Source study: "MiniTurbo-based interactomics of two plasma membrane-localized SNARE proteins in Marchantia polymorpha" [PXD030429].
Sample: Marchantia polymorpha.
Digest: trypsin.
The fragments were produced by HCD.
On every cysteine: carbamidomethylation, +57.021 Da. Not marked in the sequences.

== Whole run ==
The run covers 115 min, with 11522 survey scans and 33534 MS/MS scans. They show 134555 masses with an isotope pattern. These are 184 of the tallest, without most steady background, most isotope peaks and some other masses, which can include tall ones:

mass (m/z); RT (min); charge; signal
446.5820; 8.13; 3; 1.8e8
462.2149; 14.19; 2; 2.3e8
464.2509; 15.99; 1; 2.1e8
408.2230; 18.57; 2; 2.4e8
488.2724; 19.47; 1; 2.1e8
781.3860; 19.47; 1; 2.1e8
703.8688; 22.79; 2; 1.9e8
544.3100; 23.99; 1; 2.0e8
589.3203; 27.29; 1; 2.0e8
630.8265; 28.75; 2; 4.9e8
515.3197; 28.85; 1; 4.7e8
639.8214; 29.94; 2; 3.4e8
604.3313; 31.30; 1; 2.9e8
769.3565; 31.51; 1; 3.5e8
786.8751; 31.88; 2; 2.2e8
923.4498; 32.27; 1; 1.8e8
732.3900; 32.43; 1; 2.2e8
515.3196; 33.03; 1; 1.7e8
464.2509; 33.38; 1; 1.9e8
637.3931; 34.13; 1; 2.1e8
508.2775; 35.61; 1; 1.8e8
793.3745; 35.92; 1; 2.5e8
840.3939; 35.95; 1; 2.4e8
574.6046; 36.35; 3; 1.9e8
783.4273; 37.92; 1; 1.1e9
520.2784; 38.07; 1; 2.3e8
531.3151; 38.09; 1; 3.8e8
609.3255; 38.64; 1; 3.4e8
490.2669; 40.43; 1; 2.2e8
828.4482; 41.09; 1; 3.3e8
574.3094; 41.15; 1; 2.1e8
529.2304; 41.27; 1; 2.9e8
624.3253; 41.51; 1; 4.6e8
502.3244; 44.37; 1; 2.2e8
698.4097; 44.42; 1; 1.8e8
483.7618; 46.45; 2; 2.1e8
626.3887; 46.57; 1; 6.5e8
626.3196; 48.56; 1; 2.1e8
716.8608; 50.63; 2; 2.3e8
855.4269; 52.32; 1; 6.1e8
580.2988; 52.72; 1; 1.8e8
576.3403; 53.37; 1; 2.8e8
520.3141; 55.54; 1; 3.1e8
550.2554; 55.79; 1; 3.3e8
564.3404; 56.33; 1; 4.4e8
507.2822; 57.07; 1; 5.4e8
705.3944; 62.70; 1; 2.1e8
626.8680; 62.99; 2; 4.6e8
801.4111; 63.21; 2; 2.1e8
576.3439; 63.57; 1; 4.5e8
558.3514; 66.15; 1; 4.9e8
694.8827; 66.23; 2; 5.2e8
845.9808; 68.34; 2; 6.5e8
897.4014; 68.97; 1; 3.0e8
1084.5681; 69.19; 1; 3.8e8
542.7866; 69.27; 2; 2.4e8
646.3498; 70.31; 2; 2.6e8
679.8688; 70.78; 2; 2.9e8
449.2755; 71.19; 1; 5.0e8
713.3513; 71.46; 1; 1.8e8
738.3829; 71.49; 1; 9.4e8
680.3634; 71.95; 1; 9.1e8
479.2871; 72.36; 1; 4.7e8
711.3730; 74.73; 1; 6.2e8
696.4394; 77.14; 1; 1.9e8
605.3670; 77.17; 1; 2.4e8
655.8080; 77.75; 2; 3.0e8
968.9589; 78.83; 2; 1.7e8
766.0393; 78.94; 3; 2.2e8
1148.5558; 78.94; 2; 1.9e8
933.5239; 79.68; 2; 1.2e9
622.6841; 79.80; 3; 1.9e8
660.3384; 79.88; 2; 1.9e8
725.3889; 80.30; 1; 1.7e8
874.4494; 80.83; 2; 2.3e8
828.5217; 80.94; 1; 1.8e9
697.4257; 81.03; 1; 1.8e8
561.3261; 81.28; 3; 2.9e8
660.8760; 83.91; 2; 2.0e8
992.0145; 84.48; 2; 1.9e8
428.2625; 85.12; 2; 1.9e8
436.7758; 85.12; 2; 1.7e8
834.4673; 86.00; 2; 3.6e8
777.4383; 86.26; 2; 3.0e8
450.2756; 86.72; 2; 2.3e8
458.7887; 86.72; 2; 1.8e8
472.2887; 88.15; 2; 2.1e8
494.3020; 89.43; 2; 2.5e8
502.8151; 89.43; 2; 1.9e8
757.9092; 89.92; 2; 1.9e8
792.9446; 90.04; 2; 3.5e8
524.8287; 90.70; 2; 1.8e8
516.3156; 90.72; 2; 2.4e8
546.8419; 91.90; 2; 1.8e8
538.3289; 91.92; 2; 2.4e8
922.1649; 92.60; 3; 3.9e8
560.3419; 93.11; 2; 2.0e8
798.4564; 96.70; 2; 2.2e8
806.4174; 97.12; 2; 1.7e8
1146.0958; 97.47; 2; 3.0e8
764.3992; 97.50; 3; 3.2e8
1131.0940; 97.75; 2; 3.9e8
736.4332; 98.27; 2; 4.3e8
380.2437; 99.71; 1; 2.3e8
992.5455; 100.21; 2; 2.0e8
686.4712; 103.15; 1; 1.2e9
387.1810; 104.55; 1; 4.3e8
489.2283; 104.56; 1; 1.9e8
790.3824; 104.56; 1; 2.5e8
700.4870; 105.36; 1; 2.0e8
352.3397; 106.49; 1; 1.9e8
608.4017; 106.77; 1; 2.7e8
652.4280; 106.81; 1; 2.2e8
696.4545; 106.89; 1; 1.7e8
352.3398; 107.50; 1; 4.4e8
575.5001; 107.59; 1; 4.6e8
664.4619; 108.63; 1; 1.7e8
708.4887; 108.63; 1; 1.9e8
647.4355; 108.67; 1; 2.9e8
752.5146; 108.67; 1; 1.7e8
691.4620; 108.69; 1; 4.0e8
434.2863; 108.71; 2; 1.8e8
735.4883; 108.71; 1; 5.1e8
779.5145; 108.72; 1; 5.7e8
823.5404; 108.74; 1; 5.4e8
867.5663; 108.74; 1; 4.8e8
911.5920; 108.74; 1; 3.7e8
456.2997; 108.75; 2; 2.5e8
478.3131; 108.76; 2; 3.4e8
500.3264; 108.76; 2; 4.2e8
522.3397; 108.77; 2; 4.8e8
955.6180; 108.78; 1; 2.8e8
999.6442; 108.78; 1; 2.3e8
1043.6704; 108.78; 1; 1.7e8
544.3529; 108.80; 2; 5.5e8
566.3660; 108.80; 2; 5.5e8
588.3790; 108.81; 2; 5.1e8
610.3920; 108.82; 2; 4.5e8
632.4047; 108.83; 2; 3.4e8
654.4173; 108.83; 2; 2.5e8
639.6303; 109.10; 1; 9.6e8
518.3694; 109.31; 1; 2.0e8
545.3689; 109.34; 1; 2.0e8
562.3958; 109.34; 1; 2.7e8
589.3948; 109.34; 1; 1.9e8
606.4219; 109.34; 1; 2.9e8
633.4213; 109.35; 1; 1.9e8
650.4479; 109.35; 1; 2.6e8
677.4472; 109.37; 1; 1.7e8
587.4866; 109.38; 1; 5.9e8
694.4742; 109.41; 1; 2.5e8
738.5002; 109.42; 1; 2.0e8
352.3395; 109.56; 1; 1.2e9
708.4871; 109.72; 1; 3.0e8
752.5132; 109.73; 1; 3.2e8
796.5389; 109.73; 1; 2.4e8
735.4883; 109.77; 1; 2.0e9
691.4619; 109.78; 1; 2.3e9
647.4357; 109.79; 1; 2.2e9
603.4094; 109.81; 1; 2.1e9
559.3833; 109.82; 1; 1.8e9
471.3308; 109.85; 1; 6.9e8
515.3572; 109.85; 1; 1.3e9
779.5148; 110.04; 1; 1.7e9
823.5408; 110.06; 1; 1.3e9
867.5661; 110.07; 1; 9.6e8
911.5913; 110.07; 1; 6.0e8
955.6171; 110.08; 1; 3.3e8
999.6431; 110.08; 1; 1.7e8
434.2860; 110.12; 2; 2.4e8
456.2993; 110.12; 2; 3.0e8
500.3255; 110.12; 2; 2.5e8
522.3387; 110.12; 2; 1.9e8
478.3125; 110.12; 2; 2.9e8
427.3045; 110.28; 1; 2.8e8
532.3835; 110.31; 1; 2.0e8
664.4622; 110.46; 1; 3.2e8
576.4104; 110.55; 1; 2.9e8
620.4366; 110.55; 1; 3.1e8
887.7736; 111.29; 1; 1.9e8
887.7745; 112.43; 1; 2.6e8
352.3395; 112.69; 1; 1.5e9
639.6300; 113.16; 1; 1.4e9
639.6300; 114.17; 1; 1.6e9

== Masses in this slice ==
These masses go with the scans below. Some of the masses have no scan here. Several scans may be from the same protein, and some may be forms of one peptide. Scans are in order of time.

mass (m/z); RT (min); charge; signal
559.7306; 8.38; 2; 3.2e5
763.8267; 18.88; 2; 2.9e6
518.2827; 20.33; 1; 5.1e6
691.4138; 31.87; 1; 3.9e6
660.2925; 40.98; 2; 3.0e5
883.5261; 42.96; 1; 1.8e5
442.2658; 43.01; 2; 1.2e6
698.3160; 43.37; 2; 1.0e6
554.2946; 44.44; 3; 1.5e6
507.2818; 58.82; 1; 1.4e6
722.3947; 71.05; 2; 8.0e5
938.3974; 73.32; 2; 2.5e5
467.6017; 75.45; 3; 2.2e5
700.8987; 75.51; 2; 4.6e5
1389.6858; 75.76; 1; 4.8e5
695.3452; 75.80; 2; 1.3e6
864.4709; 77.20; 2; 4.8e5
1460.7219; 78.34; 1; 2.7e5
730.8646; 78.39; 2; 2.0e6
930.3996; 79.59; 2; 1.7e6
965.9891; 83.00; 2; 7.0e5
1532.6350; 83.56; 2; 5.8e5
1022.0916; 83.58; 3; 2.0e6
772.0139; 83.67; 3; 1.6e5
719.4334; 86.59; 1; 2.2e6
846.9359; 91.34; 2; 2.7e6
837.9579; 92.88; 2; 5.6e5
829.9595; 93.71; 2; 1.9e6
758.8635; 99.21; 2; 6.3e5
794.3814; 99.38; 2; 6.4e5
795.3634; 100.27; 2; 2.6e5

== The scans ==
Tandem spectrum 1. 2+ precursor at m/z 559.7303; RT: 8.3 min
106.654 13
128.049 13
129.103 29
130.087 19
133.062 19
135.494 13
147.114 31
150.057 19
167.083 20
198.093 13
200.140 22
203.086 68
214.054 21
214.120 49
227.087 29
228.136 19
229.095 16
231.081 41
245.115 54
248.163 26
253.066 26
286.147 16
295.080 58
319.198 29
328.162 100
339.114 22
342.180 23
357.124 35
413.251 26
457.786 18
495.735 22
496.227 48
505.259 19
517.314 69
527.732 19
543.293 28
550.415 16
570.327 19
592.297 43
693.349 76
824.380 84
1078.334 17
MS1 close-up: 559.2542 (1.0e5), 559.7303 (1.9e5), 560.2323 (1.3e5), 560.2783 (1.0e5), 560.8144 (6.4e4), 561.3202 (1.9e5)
Fragment ions: 147.114 y1, 248.163 y2, 319.198 y3, 505.259 y5, 592.297 y6, 693.349 y7, 824.380 y8, 295.080 b2, 129.103 y1-H2O, 130.087 y1-NH3, 231.081 b2-CH4SO, 527.732 precursor-CH4SO²⁺
Proposed peptide: M[Oxidation]M[Oxidation]MTSGEATK (prob. 0.99)
Protein: ADP/ATP translocase (AXG93_492s1170, A0A176W3I2)

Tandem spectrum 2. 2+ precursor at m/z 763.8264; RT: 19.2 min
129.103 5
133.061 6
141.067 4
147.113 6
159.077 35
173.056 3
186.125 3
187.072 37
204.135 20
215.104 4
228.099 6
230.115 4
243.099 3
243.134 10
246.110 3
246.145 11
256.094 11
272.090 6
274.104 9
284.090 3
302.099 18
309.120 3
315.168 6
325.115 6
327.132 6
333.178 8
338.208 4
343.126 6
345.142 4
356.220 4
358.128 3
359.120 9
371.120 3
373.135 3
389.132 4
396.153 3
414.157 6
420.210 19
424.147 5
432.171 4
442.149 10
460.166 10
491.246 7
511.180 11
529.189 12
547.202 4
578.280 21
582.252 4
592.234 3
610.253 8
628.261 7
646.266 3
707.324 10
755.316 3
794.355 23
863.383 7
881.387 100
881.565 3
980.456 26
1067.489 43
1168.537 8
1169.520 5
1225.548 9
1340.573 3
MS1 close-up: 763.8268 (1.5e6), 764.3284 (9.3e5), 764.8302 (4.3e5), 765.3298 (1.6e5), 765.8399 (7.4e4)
Fragment ions: no assignments
Proposed peptide: no peptide assigned

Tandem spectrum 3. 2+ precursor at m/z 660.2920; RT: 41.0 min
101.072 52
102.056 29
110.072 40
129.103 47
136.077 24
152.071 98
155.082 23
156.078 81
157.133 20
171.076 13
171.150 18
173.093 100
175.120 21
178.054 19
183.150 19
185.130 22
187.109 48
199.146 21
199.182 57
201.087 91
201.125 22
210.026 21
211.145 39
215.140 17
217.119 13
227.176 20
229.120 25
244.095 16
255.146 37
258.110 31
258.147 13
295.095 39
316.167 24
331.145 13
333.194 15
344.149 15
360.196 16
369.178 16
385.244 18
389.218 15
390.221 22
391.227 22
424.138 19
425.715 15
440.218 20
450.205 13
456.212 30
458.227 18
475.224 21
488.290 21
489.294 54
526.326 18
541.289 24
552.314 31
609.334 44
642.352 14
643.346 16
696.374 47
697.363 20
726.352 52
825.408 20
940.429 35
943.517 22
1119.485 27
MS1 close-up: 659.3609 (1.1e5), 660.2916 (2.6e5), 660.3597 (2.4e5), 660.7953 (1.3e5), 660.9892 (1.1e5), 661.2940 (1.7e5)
Fragment ions: no assignments
Proposed peptide: none found

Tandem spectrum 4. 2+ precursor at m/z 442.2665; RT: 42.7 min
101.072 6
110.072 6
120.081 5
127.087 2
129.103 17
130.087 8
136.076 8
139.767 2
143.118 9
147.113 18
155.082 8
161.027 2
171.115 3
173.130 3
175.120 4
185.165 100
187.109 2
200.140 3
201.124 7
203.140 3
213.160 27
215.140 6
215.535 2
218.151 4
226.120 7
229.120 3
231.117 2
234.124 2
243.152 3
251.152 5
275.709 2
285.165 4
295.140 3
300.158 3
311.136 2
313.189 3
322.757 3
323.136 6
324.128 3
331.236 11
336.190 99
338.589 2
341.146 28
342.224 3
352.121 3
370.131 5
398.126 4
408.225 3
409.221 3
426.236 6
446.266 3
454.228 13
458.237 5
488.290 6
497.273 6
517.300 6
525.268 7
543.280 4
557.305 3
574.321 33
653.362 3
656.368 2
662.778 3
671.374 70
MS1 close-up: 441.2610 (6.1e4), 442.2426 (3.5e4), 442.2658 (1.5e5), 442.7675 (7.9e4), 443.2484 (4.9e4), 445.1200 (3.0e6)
Fragment ions: 147.113 y1, 218.151 y2, 331.236 y3, 446.266 y4, 517.300 y5, 574.321 y6, 671.374 y7, 336.190 y7²⁺, 213.160 b2, 129.103 y1-H2O, 130.087 y1-NH3, 200.140 y2-H2O, 201.124 y2-NH3, 653.362 y7-H2O, 185.165 a2, 127.087 internal PG-CO, 155.082 internal PG, 226.120 internal PGA, 229.120 internal DL, 300.158 internal ADL, 341.146 internal PGAD, 454.228 internal PGADL, 525.268 internal PGADLA
Proposed peptide: VIPGADLAK (prob. 0.99)
Protein: Tubulin alpha chain (MARPO_0083s0058, A0A2R6WJR0)

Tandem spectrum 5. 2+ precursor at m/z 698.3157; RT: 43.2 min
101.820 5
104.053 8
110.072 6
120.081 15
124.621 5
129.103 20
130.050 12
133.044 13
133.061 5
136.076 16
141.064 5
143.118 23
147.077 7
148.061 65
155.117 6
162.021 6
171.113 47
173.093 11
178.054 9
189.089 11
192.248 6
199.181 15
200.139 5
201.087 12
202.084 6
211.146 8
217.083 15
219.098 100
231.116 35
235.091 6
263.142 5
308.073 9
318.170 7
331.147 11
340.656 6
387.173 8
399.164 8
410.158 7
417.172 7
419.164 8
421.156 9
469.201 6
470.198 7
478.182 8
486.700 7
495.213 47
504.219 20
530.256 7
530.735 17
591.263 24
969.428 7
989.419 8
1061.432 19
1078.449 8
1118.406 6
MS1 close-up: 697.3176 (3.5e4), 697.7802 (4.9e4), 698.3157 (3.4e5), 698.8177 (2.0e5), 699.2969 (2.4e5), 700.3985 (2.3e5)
Fragment ions: 148.061 y1, 219.098 y2, 318.170 y3, 171.113 b2, 331.147 b3, 478.182 b4, 591.263 b5, 1078.449 b10, 130.050 y1-H2O, 201.087 y2-H2O, 989.419 b9-H2O, 1061.432 b10-NH3, 143.118 a2, 173.093 internal TA, 202.084 internal SN, 308.073 internal CM[Oxidation], 417.172 internal SNNT, 421.156 internal CM[Oxidation]I, 104.053 imm. M, 133.044 imm. C(cam)
Proposed peptide: AVCM[Oxidation]ISNNTAVAE (prob. 0.99)
Protein: Tubulin alpha chain (MARPO_0083s0058, A0A2R6WJR0)

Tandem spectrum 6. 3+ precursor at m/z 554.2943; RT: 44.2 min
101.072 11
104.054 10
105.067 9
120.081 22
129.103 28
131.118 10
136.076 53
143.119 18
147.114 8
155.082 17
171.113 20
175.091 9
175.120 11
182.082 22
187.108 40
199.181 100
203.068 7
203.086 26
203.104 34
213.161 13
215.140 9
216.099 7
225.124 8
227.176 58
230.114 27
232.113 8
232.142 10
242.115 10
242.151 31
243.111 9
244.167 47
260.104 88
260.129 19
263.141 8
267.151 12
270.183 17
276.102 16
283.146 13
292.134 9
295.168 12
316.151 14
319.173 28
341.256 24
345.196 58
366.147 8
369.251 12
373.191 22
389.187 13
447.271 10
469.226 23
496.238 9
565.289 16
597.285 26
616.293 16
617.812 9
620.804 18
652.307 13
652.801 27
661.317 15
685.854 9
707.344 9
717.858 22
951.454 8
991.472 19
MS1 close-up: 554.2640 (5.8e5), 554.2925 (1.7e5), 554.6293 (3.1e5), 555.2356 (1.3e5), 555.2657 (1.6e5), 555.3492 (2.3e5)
Fragment ions: 175.120 y1, 232.142 y2, 319.173 y3, 447.271 y4, 951.454 y8, 597.285 y10²⁺, 661.317 y11²⁺, 717.858 y12²⁺, 227.176 b2, 345.196 y6-H2O²⁺, 565.289 y10-CH4SO²⁺, 652.307 y11-H2O²⁺, 652.801 y11-NH3²⁺, 685.854 y12-CH4SO²⁺, 199.181 a2, 101.072 imm. Q, 104.054 imm. M
Proposed peptide: LLIQNQDEM[Oxidation]LKSGR (prob. 0.99)
Protein: ADP/ATP translocase (AXG93_492s1170, A0A176W3I2)

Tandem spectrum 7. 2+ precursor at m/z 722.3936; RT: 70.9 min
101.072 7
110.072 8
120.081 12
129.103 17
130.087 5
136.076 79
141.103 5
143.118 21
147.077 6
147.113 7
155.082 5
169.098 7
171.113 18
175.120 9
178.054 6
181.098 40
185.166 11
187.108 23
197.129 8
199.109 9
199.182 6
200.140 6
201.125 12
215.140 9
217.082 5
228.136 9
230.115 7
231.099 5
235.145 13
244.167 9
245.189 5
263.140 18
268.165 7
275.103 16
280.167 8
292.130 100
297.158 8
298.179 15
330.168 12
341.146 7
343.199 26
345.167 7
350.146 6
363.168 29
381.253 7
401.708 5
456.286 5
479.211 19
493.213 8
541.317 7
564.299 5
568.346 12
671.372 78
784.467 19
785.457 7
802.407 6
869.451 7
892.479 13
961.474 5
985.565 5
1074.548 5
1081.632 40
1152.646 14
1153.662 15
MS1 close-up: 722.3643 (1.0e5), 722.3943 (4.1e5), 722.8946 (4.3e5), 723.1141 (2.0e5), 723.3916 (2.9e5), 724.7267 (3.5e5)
Fragment ions: 147.113 y1, 671.372 y7, 784.467 y8, 1081.632 y11, 541.317 y11²⁺, 292.130 b2, 363.168 b3, 129.103 y1-H2O, 130.087 y1-NH3, 200.140 y2-H2O, 201.125 y2-NH3, 275.103 b2-NH3, 141.103 internal AP-CO, 155.082 internal PG, 169.098 internal AP, 171.113 internal PT-CO, 181.098 internal PT-H2O, 199.109 internal PT, 268.165 internal IPG, 280.167 internal PTV-H2O, 297.158 internal QAP, 298.179 internal PTV, 341.146 internal PGAD, 101.072 imm. Q, 136.076 imm. Y
Proposed peptide: YQAPTVIPGADLAK (prob. 0.80)
Protein: Tubulin alpha chain (MARPO_0083s0058, A0A2R6WJR0), if the peptide is right

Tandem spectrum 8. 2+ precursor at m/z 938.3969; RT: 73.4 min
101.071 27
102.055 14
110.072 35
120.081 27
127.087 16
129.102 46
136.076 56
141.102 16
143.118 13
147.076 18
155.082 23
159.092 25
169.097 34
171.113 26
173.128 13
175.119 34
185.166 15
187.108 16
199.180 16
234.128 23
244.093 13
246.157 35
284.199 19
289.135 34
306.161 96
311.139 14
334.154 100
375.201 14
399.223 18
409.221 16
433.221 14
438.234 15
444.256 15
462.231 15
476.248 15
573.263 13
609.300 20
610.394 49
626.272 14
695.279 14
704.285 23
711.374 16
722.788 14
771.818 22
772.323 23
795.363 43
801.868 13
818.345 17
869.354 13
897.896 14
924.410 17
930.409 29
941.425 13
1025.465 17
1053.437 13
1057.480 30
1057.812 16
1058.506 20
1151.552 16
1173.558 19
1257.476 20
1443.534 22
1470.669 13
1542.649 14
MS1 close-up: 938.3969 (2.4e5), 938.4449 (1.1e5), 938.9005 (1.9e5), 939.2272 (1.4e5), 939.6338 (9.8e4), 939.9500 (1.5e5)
Fragment ions: 175.119 y1, 246.157 y2, 375.201 y3, 462.231 y4, 609.300 y5, 795.363 y7, 924.410 y8, 1053.437 y9, 1542.649 y14, 771.818 y14²⁺, 334.154 b2, 433.221 b3, 306.161 a2, 244.093 internal GEG, 102.055 imm. E, 120.081 imm. F, 159.092 imm. W, 772.323 y14²⁺ M+1
Proposed peptide: WFVGEGM[Oxidation]EEGEFSEAR (prob. 0.99)
Protein: Tubulin alpha chain (MARPO_0083s0058, A0A2R6WJR0)

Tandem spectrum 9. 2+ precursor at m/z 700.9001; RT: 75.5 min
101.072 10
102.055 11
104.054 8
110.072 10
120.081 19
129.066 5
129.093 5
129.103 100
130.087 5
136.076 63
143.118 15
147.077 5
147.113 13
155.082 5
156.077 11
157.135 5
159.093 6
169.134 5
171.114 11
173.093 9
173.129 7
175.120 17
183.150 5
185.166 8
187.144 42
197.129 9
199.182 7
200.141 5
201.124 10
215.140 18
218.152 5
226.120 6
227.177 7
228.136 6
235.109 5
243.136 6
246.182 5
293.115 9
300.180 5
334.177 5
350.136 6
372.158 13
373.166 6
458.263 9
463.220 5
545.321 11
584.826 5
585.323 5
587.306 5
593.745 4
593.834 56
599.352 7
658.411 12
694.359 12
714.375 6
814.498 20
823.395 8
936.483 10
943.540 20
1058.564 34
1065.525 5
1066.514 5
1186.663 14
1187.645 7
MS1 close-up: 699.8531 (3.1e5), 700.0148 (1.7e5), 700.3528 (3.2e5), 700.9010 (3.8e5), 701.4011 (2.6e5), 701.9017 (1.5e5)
Fragment ions: 175.120 y1, 545.321 y4, 658.411 y5, 814.498 y7, 943.540 y8, 1058.564 y9, 1186.663 y10, 593.834 y10²⁺, 215.140 b2, 458.263 b4, 587.306 b5, 584.826 y10-H2O²⁺, 585.323 y10-NH3²⁺, 197.129 b2-H2O, 187.144 a2, 102.055 imm. E, 159.093 imm. W
Proposed peptide: TIKDEGVIALWR (prob. 0.99)
Protein: ADP/ATP translocase (AXG93_492s1170, A0A176W3I2)

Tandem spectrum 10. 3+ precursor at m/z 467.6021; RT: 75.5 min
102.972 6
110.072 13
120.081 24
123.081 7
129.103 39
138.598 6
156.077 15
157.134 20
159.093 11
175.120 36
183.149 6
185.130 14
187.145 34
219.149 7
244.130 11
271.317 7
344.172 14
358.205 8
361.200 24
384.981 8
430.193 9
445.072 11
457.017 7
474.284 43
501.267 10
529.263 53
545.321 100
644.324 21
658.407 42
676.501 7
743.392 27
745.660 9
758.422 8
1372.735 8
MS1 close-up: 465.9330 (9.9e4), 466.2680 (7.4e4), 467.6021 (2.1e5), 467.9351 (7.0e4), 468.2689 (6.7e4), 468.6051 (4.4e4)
Same neutral mass as scan 9, in a different charge state and at about the same time. The peaks in common include scan 9's y1, y4 and y5.
Fragment ions: 175.120 y1, 361.200 y2, 474.284 y3, 545.321 y4, 658.407 y5, 644.324 b6, 743.392 b7, 344.172 y2-NH3, 187.145 a2, 157.134 internal IA-CO, 185.130 internal IA, 244.130 internal KD, 430.193 internal KDEG, 159.093 imm. W
Proposed peptide: TIKDEGVIALWR (prob. 0.99)
Protein: ADP/ATP translocase (AXG93_492s1170, A0A176W3I2)

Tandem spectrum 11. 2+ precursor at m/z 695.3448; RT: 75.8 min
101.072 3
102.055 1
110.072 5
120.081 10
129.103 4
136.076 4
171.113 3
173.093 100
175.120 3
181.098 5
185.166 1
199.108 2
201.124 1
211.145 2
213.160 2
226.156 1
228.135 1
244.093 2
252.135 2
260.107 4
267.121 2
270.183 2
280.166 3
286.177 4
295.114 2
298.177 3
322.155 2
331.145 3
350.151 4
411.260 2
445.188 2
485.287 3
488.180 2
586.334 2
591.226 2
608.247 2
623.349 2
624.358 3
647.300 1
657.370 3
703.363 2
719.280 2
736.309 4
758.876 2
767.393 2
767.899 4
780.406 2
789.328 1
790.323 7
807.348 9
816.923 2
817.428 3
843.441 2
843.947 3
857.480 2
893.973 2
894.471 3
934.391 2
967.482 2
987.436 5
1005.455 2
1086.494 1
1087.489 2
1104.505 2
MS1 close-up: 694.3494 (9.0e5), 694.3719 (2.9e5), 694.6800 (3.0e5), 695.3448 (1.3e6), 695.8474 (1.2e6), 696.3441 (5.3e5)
Fragment ions: 173.093 y2, 286.177 y3, 331.145 b3, 445.188 b4, 608.247 b5, 736.309 b6, 807.348 b7, 1005.455 b9, 1104.505 b10, 591.226 b5-NH3, 719.280 b6-NH3, 789.328 b7-H2O, 790.323 b7-NH3, 987.436 b9-H2O, 1086.494 b10-H2O, 1087.489 b10-NH3, 171.113 internal GI, 181.098 internal PT-H2O, 185.166 internal VI-CO, 199.108 internal PT, 201.124 internal TV, 211.145 internal IP, 213.160 internal VI, 228.135 internal IN, 280.166 internal PTV-H2O, 298.177 internal PTV, 411.260 internal PTVI, 101.072 imm. Q, 136.076 imm. Y
Proposed peptide: CGINYQAPTVIPG (prob. 0.99)
Protein: Tubulin alpha chain (MARPO_0083s0058, A0A2R6WJR0)

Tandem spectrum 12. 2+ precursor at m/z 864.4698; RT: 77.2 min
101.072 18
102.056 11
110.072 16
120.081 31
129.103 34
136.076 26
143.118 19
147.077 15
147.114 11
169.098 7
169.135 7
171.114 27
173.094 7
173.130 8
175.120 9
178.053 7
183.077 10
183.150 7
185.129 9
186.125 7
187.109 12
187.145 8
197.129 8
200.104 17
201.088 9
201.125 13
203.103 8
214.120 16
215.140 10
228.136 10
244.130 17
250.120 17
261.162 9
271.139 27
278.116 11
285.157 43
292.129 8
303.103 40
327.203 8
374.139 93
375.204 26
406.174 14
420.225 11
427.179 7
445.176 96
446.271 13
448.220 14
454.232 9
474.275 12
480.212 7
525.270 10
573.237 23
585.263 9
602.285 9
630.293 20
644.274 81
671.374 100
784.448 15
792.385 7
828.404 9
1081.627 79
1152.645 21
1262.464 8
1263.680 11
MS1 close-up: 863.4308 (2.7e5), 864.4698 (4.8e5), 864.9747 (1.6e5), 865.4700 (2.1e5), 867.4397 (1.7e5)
Fragment ions: 147.114 y1, 671.374 y7, 1081.627 y11, 171.114 b2, 285.157 b3, 448.220 b4, 129.103 y1-H2O, 201.125 y2-NH3, 630.293 b6-NH3, 143.118 a2, 420.225 a4, 406.174 internal NYQ, 454.232 internal PGADL, 525.270 internal PGADLA, 101.072 imm. Q, 136.076 imm. Y
Proposed peptide: GINYQAPTVIPGADLAK (prob. 0.99)
Protein: Tubulin alpha chain (MARPO_0083s0058, A0A2R6WJR0)

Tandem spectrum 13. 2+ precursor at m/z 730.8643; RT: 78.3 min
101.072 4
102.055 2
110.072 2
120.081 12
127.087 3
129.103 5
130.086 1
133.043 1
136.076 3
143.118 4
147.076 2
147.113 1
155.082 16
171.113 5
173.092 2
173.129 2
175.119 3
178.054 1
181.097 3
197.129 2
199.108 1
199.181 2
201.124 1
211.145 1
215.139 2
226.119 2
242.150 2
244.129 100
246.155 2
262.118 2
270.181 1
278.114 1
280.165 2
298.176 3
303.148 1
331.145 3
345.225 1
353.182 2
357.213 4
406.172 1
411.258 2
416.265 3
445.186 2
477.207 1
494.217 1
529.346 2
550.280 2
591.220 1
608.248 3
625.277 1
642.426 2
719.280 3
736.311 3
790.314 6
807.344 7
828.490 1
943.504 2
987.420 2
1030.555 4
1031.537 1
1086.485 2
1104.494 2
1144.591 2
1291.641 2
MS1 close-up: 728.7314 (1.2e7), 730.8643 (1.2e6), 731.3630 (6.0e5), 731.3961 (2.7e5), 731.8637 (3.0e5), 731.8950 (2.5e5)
Relative to scan 11, this peptide measures about 71.04 Da heavier. Recurring here: scan 11's b3, b4, b5, b6 and b7. Moved by the same mass: that scan's y2 to 244.129 (y3 here), y3 to 357.213 (y4 here).
Fragment ions: 147.076 y2, 244.129 y3, 357.213 y4, 331.145 b3, 445.186 b4, 608.248 b5, 736.311 b6, 807.344 b7, 226.119 y3-H2O, 591.220 b5-NH3, 719.280 b6-NH3, 790.314 b7-NH3, 133.043 a1, 303.148 a3, 127.087 internal PG-CO, 143.118 internal GI-CO, 155.082 internal PG, 171.113 internal GI, 173.129 internal TV-CO, 181.097 internal PT-H2O, 199.108 internal PT, 201.124 internal TV, 211.145 internal IP, 278.114 internal NY, 280.165 internal PTV-H2O, 298.176 internal PTV, 406.172 internal NYQ, 411.258 internal PTVI, 477.207 internal NYQA, 101.072 imm. Q, 136.076 imm. Y
Proposed peptide: CGINYQAPTVIPGA (prob. 0.99)
Protein: Tubulin alpha chain (MARPO_0083s0058, A0A2R6WJR0)

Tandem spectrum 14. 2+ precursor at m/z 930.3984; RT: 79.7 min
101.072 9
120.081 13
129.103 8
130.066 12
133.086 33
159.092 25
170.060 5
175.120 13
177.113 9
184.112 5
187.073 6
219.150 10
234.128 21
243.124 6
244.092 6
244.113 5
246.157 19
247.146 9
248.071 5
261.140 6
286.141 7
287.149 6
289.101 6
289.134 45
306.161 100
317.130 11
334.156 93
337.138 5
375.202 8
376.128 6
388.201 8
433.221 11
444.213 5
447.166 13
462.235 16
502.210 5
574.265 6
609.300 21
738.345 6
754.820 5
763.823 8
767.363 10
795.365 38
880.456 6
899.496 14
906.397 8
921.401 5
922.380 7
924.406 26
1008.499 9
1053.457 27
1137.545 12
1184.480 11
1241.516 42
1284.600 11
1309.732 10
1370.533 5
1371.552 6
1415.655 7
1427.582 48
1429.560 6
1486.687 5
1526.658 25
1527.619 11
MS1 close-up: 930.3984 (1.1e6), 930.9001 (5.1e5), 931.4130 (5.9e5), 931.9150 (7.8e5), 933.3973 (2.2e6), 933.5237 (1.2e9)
Relative to scan 8, the neutral mass is about 16.00 Da lighter. Recurring here: that scan's y1, y2, y3, y4, y5, y7, y8 and y9. Moved by the same mass, divided by the ion's charge: that scan's y14 to 1526.658, y14²⁺ to 763.823.
Fragment ions: 175.120 y1, 246.157 y2, 375.202 y3, 462.235 y4, 609.300 y5, 738.345 y6, 795.365 y7, 924.406 y8, 1053.457 y9, 1184.480 y10, 1241.516 y11, 1370.533 y12, 1427.582 y13, 1526.658 y14, 763.823 y14²⁺, 334.156 b2, 433.221 b3, 444.213 y4-H2O, 906.397 y8-H2O, 754.820 y14-H2O²⁺, 306.161 a2, 921.401 precursor-H2O²⁺, 187.073 internal GE, 219.150 internal FV-CO, 244.092 internal GEG, 247.146 internal FV, 286.141 internal VGE, 120.081 imm. F, 159.092 imm. W
Proposed peptide: WFVGEGMEEGEFSEAR (prob. 0.99)
Protein: Tubulin alpha chain (MARPO_0083s0058, A0A2R6WJR0)

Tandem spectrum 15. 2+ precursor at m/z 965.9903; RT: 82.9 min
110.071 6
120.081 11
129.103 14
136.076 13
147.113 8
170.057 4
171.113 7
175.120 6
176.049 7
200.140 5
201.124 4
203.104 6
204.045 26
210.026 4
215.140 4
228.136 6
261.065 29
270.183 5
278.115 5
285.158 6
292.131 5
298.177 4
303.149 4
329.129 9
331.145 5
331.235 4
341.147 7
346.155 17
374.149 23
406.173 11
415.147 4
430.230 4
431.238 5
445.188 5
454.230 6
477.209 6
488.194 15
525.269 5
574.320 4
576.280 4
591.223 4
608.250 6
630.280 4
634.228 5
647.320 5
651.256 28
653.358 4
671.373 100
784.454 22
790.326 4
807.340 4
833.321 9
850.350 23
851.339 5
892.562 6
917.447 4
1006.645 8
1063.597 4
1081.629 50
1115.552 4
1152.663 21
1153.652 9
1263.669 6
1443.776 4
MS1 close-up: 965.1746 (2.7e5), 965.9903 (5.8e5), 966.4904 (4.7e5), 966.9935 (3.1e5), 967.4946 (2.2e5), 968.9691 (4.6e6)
Against scan 12, this peptide measures about 203.04 Da heavier. Recurring here: that scan's y1, y7 and y11. Moved by the same mass: scan 12's b2 to 374.149 (b3 here), b3 to 488.194 (b4 here), b4 to 651.256 (b5 here).
Fragment ions: 147.113 y1, 331.235 y3, 574.320 y6, 671.373 y7, 784.454 y8, 1081.629 y11, 1152.663 y12, 1443.776 y14, 204.045 b1, 261.065 b2, 374.149 b3, 488.194 b4, 651.256 b5, 850.350 b7, 129.103 y1-H2O, 200.140 y2-H2O, 201.124 y2-NH3, 653.358 y7-H2O, 634.228 b5-NH3, 833.321 b7-NH3, 176.049 a1, 346.155 a3, 171.113 internal GI, 228.136 internal IN, 278.115 internal NY, 285.158 internal GIN, 292.131 internal YQ, 298.177 internal PTV, 341.147 internal PGAD, 406.173 internal NYQ, 454.230 internal PGADL, 477.209 internal NYQA, 525.269 internal PGADLA, 136.076 imm. Y
Proposed peptide: [Carbamyl]-CGINYQAPTVIPGADLAK (prob. 0.90)
Protein: Tubulin alpha chain (MARPO_0083s0058, A0A2R6WJR0)

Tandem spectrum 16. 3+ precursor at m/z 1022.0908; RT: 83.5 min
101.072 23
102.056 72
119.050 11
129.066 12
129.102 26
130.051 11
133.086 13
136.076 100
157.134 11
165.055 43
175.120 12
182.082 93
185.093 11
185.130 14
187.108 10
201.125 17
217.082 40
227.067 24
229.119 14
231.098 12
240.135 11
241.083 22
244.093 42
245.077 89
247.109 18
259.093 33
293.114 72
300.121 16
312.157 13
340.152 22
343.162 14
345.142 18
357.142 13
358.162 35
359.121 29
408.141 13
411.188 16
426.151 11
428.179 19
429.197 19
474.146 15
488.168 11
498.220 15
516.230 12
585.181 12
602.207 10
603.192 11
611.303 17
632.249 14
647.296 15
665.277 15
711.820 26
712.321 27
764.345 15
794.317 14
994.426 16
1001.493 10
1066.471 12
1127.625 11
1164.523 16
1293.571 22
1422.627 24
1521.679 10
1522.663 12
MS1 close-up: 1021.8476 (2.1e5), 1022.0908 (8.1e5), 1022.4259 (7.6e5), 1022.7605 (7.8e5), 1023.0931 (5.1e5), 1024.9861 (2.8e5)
Fragment ions: 182.082 y1, 426.151 y3, 245.077 b2, 358.162 b3, 429.197 b4, 516.230 b5, 1001.493 b9, 1164.523 b10, 1293.571 b11, 647.296 b11²⁺, 1422.627 b12, 711.820 b12²⁺, 1521.679 b13, 293.114 y2-H2O, 408.141 y3-H2O, 227.067 b2-H2O, 340.152 b3-H2O, 411.188 b4-H2O, 498.220 b5-H2O, 611.303 b6-H2O, 102.056 a1, 217.082 a2, 129.066 internal GA, 157.134 internal LA-CO, 185.130 internal LA, 201.125 internal SL, 229.119 internal DL, 231.098 internal EE-CO, 241.083 internal EE-H2O, 244.093 internal QD, 259.093 internal EE, 343.162 internal VGAD, 345.142 internal GADT, 359.121 internal QDD, 474.146 internal DDQD, 101.072 imm. Q, 136.076 imm. Y, 712.321 b12²⁺ M+1
Proposed peptide: EDLASLEKDYEEVGADTTDAQDDQDEY (prob. 0.90)
Protein: Tubulin alpha chain (MARPO_0083s0058, A0A2R6WJR0)

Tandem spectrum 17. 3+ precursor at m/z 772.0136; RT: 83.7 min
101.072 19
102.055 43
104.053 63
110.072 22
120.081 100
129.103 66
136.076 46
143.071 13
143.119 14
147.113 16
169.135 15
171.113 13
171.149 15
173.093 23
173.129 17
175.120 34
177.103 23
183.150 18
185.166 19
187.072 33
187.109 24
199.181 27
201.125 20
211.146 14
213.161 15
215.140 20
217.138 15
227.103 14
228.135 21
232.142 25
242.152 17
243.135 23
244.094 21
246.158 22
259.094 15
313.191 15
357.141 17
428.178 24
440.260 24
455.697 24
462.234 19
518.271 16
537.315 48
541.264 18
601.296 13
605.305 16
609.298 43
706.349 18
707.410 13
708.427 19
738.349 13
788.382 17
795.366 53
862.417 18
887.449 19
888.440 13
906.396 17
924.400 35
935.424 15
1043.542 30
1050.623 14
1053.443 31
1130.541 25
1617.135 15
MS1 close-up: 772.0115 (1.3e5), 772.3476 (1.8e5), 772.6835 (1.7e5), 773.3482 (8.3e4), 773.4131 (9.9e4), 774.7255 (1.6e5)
Compared with scan 14, the neutral mass is about 454.24 Da heavier. Shared peaks include scan 14's y1, y2, y4, y5, y6, y7, y8 and y9. Moved by the same mass: scan 14's b2 to 788.382 (b6 here), b3 to 887.449 (b7 here).
Fragment ions: 175.120 y1, 246.158 y2, 462.234 y4, 609.298 y5, 738.349 y6, 795.366 y7, 924.400 y8, 1053.443 y9, 788.382 b6, 887.449 b7, 1130.541 b10, 906.396 y8-H2O, 244.094 internal GEG, 102.055 imm. E, 104.053 imm. M, 110.072 imm. H, 120.081 imm. F
Proposed peptide: AFVHWFVGEGMEEGEFSEAR (prob. 0.99)
Protein: Tubulin alpha chain (MARPO_0083s0058, A0A2R6WJR0)

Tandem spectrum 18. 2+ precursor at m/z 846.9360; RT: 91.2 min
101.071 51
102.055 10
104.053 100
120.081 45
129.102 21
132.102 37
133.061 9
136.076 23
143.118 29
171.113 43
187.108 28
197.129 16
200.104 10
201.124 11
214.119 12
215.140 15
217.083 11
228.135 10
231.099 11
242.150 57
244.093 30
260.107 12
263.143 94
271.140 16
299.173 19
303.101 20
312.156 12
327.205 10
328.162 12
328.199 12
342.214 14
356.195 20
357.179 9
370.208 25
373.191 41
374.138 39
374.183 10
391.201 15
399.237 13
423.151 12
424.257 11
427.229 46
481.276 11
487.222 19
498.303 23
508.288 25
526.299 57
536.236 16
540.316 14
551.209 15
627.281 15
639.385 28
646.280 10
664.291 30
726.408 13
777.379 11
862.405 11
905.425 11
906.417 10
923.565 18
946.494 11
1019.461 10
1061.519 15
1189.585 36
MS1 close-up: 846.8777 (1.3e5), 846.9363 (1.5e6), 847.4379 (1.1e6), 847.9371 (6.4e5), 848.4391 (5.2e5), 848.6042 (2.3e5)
Fragment ions: 132.102 y1, 263.143 y2, 391.201 y3, 171.113 b2, 242.150 b3, 299.173 b4, 370.208 b5, 427.229 b6, 526.299 b7, 639.385 b8, 726.408 b9, 946.494 b11, 1061.519 b12, 1189.585 b13, 373.191 y3-H2O, 508.288 b7-H2O, 143.118 a2, 342.214 a5, 399.237 a6, 498.303 a7, 200.104 internal AGA, 201.124 internal LS, 228.135 internal VAG, 244.093 internal DQ, 260.107 internal QM, 357.179 internal DQL, 423.151 internal SGYD, 101.071 imm. Q, 104.053 imm. M, 136.076 imm. Y
Proposed peptide: AVAGAGVLSGYDQLQML (prob. 0.99)
Protein: ADP/ATP translocase (AXG93_492s1170, A0A176W3I2)

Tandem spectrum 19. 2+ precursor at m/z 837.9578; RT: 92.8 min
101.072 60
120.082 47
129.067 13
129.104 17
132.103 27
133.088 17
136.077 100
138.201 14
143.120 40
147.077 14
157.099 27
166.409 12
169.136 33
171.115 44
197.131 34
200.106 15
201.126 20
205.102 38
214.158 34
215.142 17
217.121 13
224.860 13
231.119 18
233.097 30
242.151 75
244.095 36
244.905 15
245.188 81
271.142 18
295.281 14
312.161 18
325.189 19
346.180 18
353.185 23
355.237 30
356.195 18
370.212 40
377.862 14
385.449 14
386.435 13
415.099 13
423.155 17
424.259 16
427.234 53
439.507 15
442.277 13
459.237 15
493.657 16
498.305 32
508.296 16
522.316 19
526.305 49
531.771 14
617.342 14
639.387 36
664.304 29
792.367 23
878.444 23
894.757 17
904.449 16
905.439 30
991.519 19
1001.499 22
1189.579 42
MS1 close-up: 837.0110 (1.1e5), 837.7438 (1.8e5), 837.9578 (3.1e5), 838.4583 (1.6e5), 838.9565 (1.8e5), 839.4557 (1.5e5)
Fragment ions: 132.103 y1, 245.188 y2, 171.115 b2, 242.151 b3, 370.212 b5, 427.234 b6, 526.305 b7, 639.387 b8, 355.237 y3-H2O, 508.296 b7-H2O, 143.120 a2, 214.158 a3, 498.305 a7, 200.106 internal AGA, 423.155 internal SGYD, 101.072 imm. Q, 136.077 imm. Y
Proposed peptide: AVAGAGVLSGYDQLQII (prob. 0.50) / AVAGAGVLSGYDQLQIL (prob. 0.50)
Protein: a variant or close relative of ADP/ATP translocase (AXG93_492s1170, A0A176W3I2)

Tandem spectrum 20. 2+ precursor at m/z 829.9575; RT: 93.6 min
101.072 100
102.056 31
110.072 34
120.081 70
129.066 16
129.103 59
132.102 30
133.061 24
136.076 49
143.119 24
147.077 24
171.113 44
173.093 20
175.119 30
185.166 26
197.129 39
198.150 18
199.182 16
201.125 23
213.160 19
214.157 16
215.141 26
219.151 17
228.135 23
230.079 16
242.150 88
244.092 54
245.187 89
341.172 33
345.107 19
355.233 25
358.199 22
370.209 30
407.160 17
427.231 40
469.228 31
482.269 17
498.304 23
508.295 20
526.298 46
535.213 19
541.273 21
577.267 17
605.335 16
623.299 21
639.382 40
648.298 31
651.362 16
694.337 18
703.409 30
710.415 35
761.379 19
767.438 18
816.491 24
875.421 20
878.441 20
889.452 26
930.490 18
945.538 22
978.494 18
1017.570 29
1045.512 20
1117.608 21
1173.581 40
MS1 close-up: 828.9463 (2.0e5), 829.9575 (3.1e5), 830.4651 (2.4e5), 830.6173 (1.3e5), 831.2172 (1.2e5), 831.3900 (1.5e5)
Fragment ions: 132.102 y1, 245.187 y2, 171.113 b2, 242.150 b3, 370.209 b5, 427.231 b6, 526.298 b7, 639.382 b8, 710.415 b9, 767.438 b10, 930.490 b11, 1045.512 b12, 1173.581 b13, 355.233 y3-H2O, 508.295 b7-H2O, 143.119 a2, 214.157 a3, 498.304 a7, 228.135 internal VAG, 101.072 imm. Q, 136.076 imm. Y
Proposed peptide: AVAGAGVLAGYDQLQIL (prob. 0.99)
Protein: a variant or close relative of ADP/ATP translocase (AXG93_492s1170, A0A176W3I2)

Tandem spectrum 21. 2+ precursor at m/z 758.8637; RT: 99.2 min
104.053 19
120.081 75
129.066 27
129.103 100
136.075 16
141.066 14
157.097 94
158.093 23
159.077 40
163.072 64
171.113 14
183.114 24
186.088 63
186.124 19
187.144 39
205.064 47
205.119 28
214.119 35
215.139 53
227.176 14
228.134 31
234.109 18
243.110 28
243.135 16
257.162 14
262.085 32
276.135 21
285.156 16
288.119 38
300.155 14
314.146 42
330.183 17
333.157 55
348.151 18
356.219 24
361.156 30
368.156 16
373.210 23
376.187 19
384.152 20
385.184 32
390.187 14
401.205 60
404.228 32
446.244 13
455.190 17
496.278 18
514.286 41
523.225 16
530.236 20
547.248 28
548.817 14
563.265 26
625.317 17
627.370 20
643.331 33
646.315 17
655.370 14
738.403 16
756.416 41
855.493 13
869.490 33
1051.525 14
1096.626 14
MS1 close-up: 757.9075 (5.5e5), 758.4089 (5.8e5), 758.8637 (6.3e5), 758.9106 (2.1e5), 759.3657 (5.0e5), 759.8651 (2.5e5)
Fragment ions: 205.119 y2, 157.097 b2, 228.134 b3, 285.156 b4, 563.265 b6, 1051.525 b10, 129.103 a2, 257.162 a4, 214.119 internal GGV, 262.085 internal M[Oxidation]GG, 276.135 internal AGF, 361.156 internal M[Oxidation]GGV, 376.187 internal IDF, 523.225 internal DFLM[Oxidation], 104.053 imm. M, 120.081 imm. F
Proposed peptide: GVAGFMIDFLM[Oxidation]GGVS (prob. 0.55)
Protein: ADP/ATP translocase (AXG93_492s1170, A0A176W3I2), if the peptide is right

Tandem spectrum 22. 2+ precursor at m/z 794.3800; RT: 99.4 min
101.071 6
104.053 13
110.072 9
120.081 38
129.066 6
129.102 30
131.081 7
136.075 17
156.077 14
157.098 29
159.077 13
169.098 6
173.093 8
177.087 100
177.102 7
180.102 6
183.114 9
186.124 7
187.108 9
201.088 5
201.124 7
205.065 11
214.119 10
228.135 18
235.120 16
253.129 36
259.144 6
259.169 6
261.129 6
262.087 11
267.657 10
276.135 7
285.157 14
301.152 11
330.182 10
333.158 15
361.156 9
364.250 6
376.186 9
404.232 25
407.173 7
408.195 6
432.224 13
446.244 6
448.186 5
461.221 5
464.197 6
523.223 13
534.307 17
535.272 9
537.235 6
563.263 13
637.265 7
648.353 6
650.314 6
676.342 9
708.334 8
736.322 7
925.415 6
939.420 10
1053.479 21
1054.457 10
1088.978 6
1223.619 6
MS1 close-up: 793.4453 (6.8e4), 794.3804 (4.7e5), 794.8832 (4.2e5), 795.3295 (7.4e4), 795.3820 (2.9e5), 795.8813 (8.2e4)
Fragment ions: 177.087 y2, 537.235 y6, 650.314 y7, 157.098 b2, 228.135 b3, 285.157 b4, 432.224 b5, 563.263 b6, 676.342 b7, 159.077 y2-H2O, 129.102 a2, 404.232 a5, 535.272 a6, 648.353 a7, 214.119 internal GGV, 262.087 internal M[Oxidation]GG, 276.135 internal AGF, 301.152 internal GGVS, 361.156 internal M[Oxidation]GGV, 376.186 internal IDF, 407.173 internal AGFM, 408.195 internal FLM[Oxidation], 523.223 internal DFLM[Oxidation], 104.053 imm. M, 120.081 imm. F
Proposed peptide: GVAGFMIDFLM[Oxidation]GGVSA (prob. 0.99)
Protein: ADP/ATP translocase (AXG93_492s1170, A0A176W3I2)

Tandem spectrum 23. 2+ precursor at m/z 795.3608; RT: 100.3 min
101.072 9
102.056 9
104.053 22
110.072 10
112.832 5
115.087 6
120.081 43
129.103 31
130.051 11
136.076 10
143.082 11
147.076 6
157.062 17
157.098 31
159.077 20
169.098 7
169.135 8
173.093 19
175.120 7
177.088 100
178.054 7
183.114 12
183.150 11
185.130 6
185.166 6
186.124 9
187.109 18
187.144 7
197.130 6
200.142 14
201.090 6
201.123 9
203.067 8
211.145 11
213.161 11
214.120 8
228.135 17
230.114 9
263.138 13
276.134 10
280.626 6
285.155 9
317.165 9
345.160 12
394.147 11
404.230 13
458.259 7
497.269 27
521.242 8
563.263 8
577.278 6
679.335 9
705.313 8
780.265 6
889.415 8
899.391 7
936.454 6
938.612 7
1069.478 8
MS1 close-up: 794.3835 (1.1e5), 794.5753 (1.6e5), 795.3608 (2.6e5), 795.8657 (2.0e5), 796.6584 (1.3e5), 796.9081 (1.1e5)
Fragment ions: 177.088 y2, 521.242 y6, 157.098 b2, 228.135 b3, 285.155 b4, 563.263 b6, 1069.478 b10, 159.077 y2-H2O, 129.103 a2, 200.142 a3, 169.098 internal VS-H2O, 187.109 internal VS, 214.120 internal GGV, 276.134 internal AGF, 345.160 internal MGGV, 394.147 internal DFM, 104.053 imm. M, 120.081 imm. F
Proposed peptide: GVAGFMIDFMMGGVSA (prob. 0.75)
Protein: a variant or close relative of ADP/ATP translocase (AXG93_492s1170, A0A176W3I2), if the peptide is right

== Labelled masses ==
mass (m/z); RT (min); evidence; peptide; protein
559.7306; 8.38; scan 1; M[Oxidation]M[Oxidation]MTSGEATK; ADP/ATP translocase (A0A176W3I2)
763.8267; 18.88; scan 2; not assigned; -
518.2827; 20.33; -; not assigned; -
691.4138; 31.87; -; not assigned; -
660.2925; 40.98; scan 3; not assigned; -
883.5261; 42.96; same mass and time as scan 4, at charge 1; VIPGADLAK; Tubulin alpha chain (A0A2R6WJR0)
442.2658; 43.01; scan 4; VIPGADLAK; Tubulin alpha chain (A0A2R6WJR0)
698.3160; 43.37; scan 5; AVCM[Oxidation]ISNNTAVAE; Tubulin alpha chain (A0A2R6WJR0)
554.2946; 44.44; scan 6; LLIQNQDEM[Oxidation]LKSGR; ADP/ATP translocase (A0A176W3I2)
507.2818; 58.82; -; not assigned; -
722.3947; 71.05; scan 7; YQAPTVIPGADLAK (uncertain); Tubulin alpha chain (A0A2R6WJR0), if the peptide is right
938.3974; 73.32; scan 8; WFVGEGM[Oxidation]EEGEFSEAR; Tubulin alpha chain (A0A2R6WJR0)
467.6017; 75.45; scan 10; TIKDEGVIALWR; ADP/ATP translocase (A0A176W3I2)
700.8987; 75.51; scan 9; TIKDEGVIALWR; ADP/ATP translocase (A0A176W3I2)
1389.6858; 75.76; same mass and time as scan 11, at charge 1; CGINYQAPTVIPG; Tubulin alpha chain (A0A2R6WJR0)
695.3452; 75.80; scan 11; CGINYQAPTVIPG; Tubulin alpha chain (A0A2R6WJR0)
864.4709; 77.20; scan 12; GINYQAPTVIPGADLAK; Tubulin alpha chain (A0A2R6WJR0)
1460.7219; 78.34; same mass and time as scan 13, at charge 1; CGINYQAPTVIPGA; Tubulin alpha chain (A0A2R6WJR0)
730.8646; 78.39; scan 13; CGINYQAPTVIPGA; Tubulin alpha chain (A0A2R6WJR0)
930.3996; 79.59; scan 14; WFVGEGMEEGEFSEAR; Tubulin alpha chain (A0A2R6WJR0)
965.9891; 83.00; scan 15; [Carbamyl]-CGINYQAPTVIPGADLAK; Tubulin alpha chain (A0A2R6WJR0)
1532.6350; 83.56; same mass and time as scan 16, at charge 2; EDLASLEKDYEEVGADTTDAQDDQDEY; Tubulin alpha chain (A0A2R6WJR0)
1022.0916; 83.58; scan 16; EDLASLEKDYEEVGADTTDAQDDQDEY; Tubulin alpha chain (A0A2R6WJR0)
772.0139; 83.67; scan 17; AFVHWFVGEGMEEGEFSEAR; Tubulin alpha chain (A0A2R6WJR0)
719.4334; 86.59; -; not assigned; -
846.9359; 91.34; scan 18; AVAGAGVLSGYDQLQML; ADP/ATP translocase (A0A176W3I2)
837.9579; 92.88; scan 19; AVAGAGVLSGYDQLQII (I or L uncertain); a variant or close relative of ADP/ATP translocase (A0A176W3I2)
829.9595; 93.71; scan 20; AVAGAGVLAGYDQLQIL; a variant or close relative of ADP/ATP translocase (A0A176W3I2)
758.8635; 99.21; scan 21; GVAGFMIDFLM[Oxidation]GGVS (uncertain); ADP/ATP translocase (A0A176W3I2), if the peptide is right
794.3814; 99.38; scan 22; GVAGFMIDFLM[Oxidation]GGVSA; ADP/ATP translocase (A0A176W3I2)
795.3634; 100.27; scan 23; GVAGFMIDFMMGGVSA (uncertain); a variant or close relative of ADP/ATP translocase (A0A176W3I2), if the peptide is right

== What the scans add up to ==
- Scans 1, 6, 9, 10, 18, 19, 20 and 22: 7 peptides of ADP/ATP translocase (AXG93_492s1170, A0A176W3I2) or of its close relatives. Scans 21 and 23 may belong here too.
- Scans 4, 5, 8, 11, 12, 13, 14, 15, 16 and 17: 9 peptides of Tubulin alpha chain (MARPO_0083s0058, A0A2R6WJR0). These scans cover residues 359-376, 380-392 and 409-455 of its 455 residues. Scan 7 may belong here too.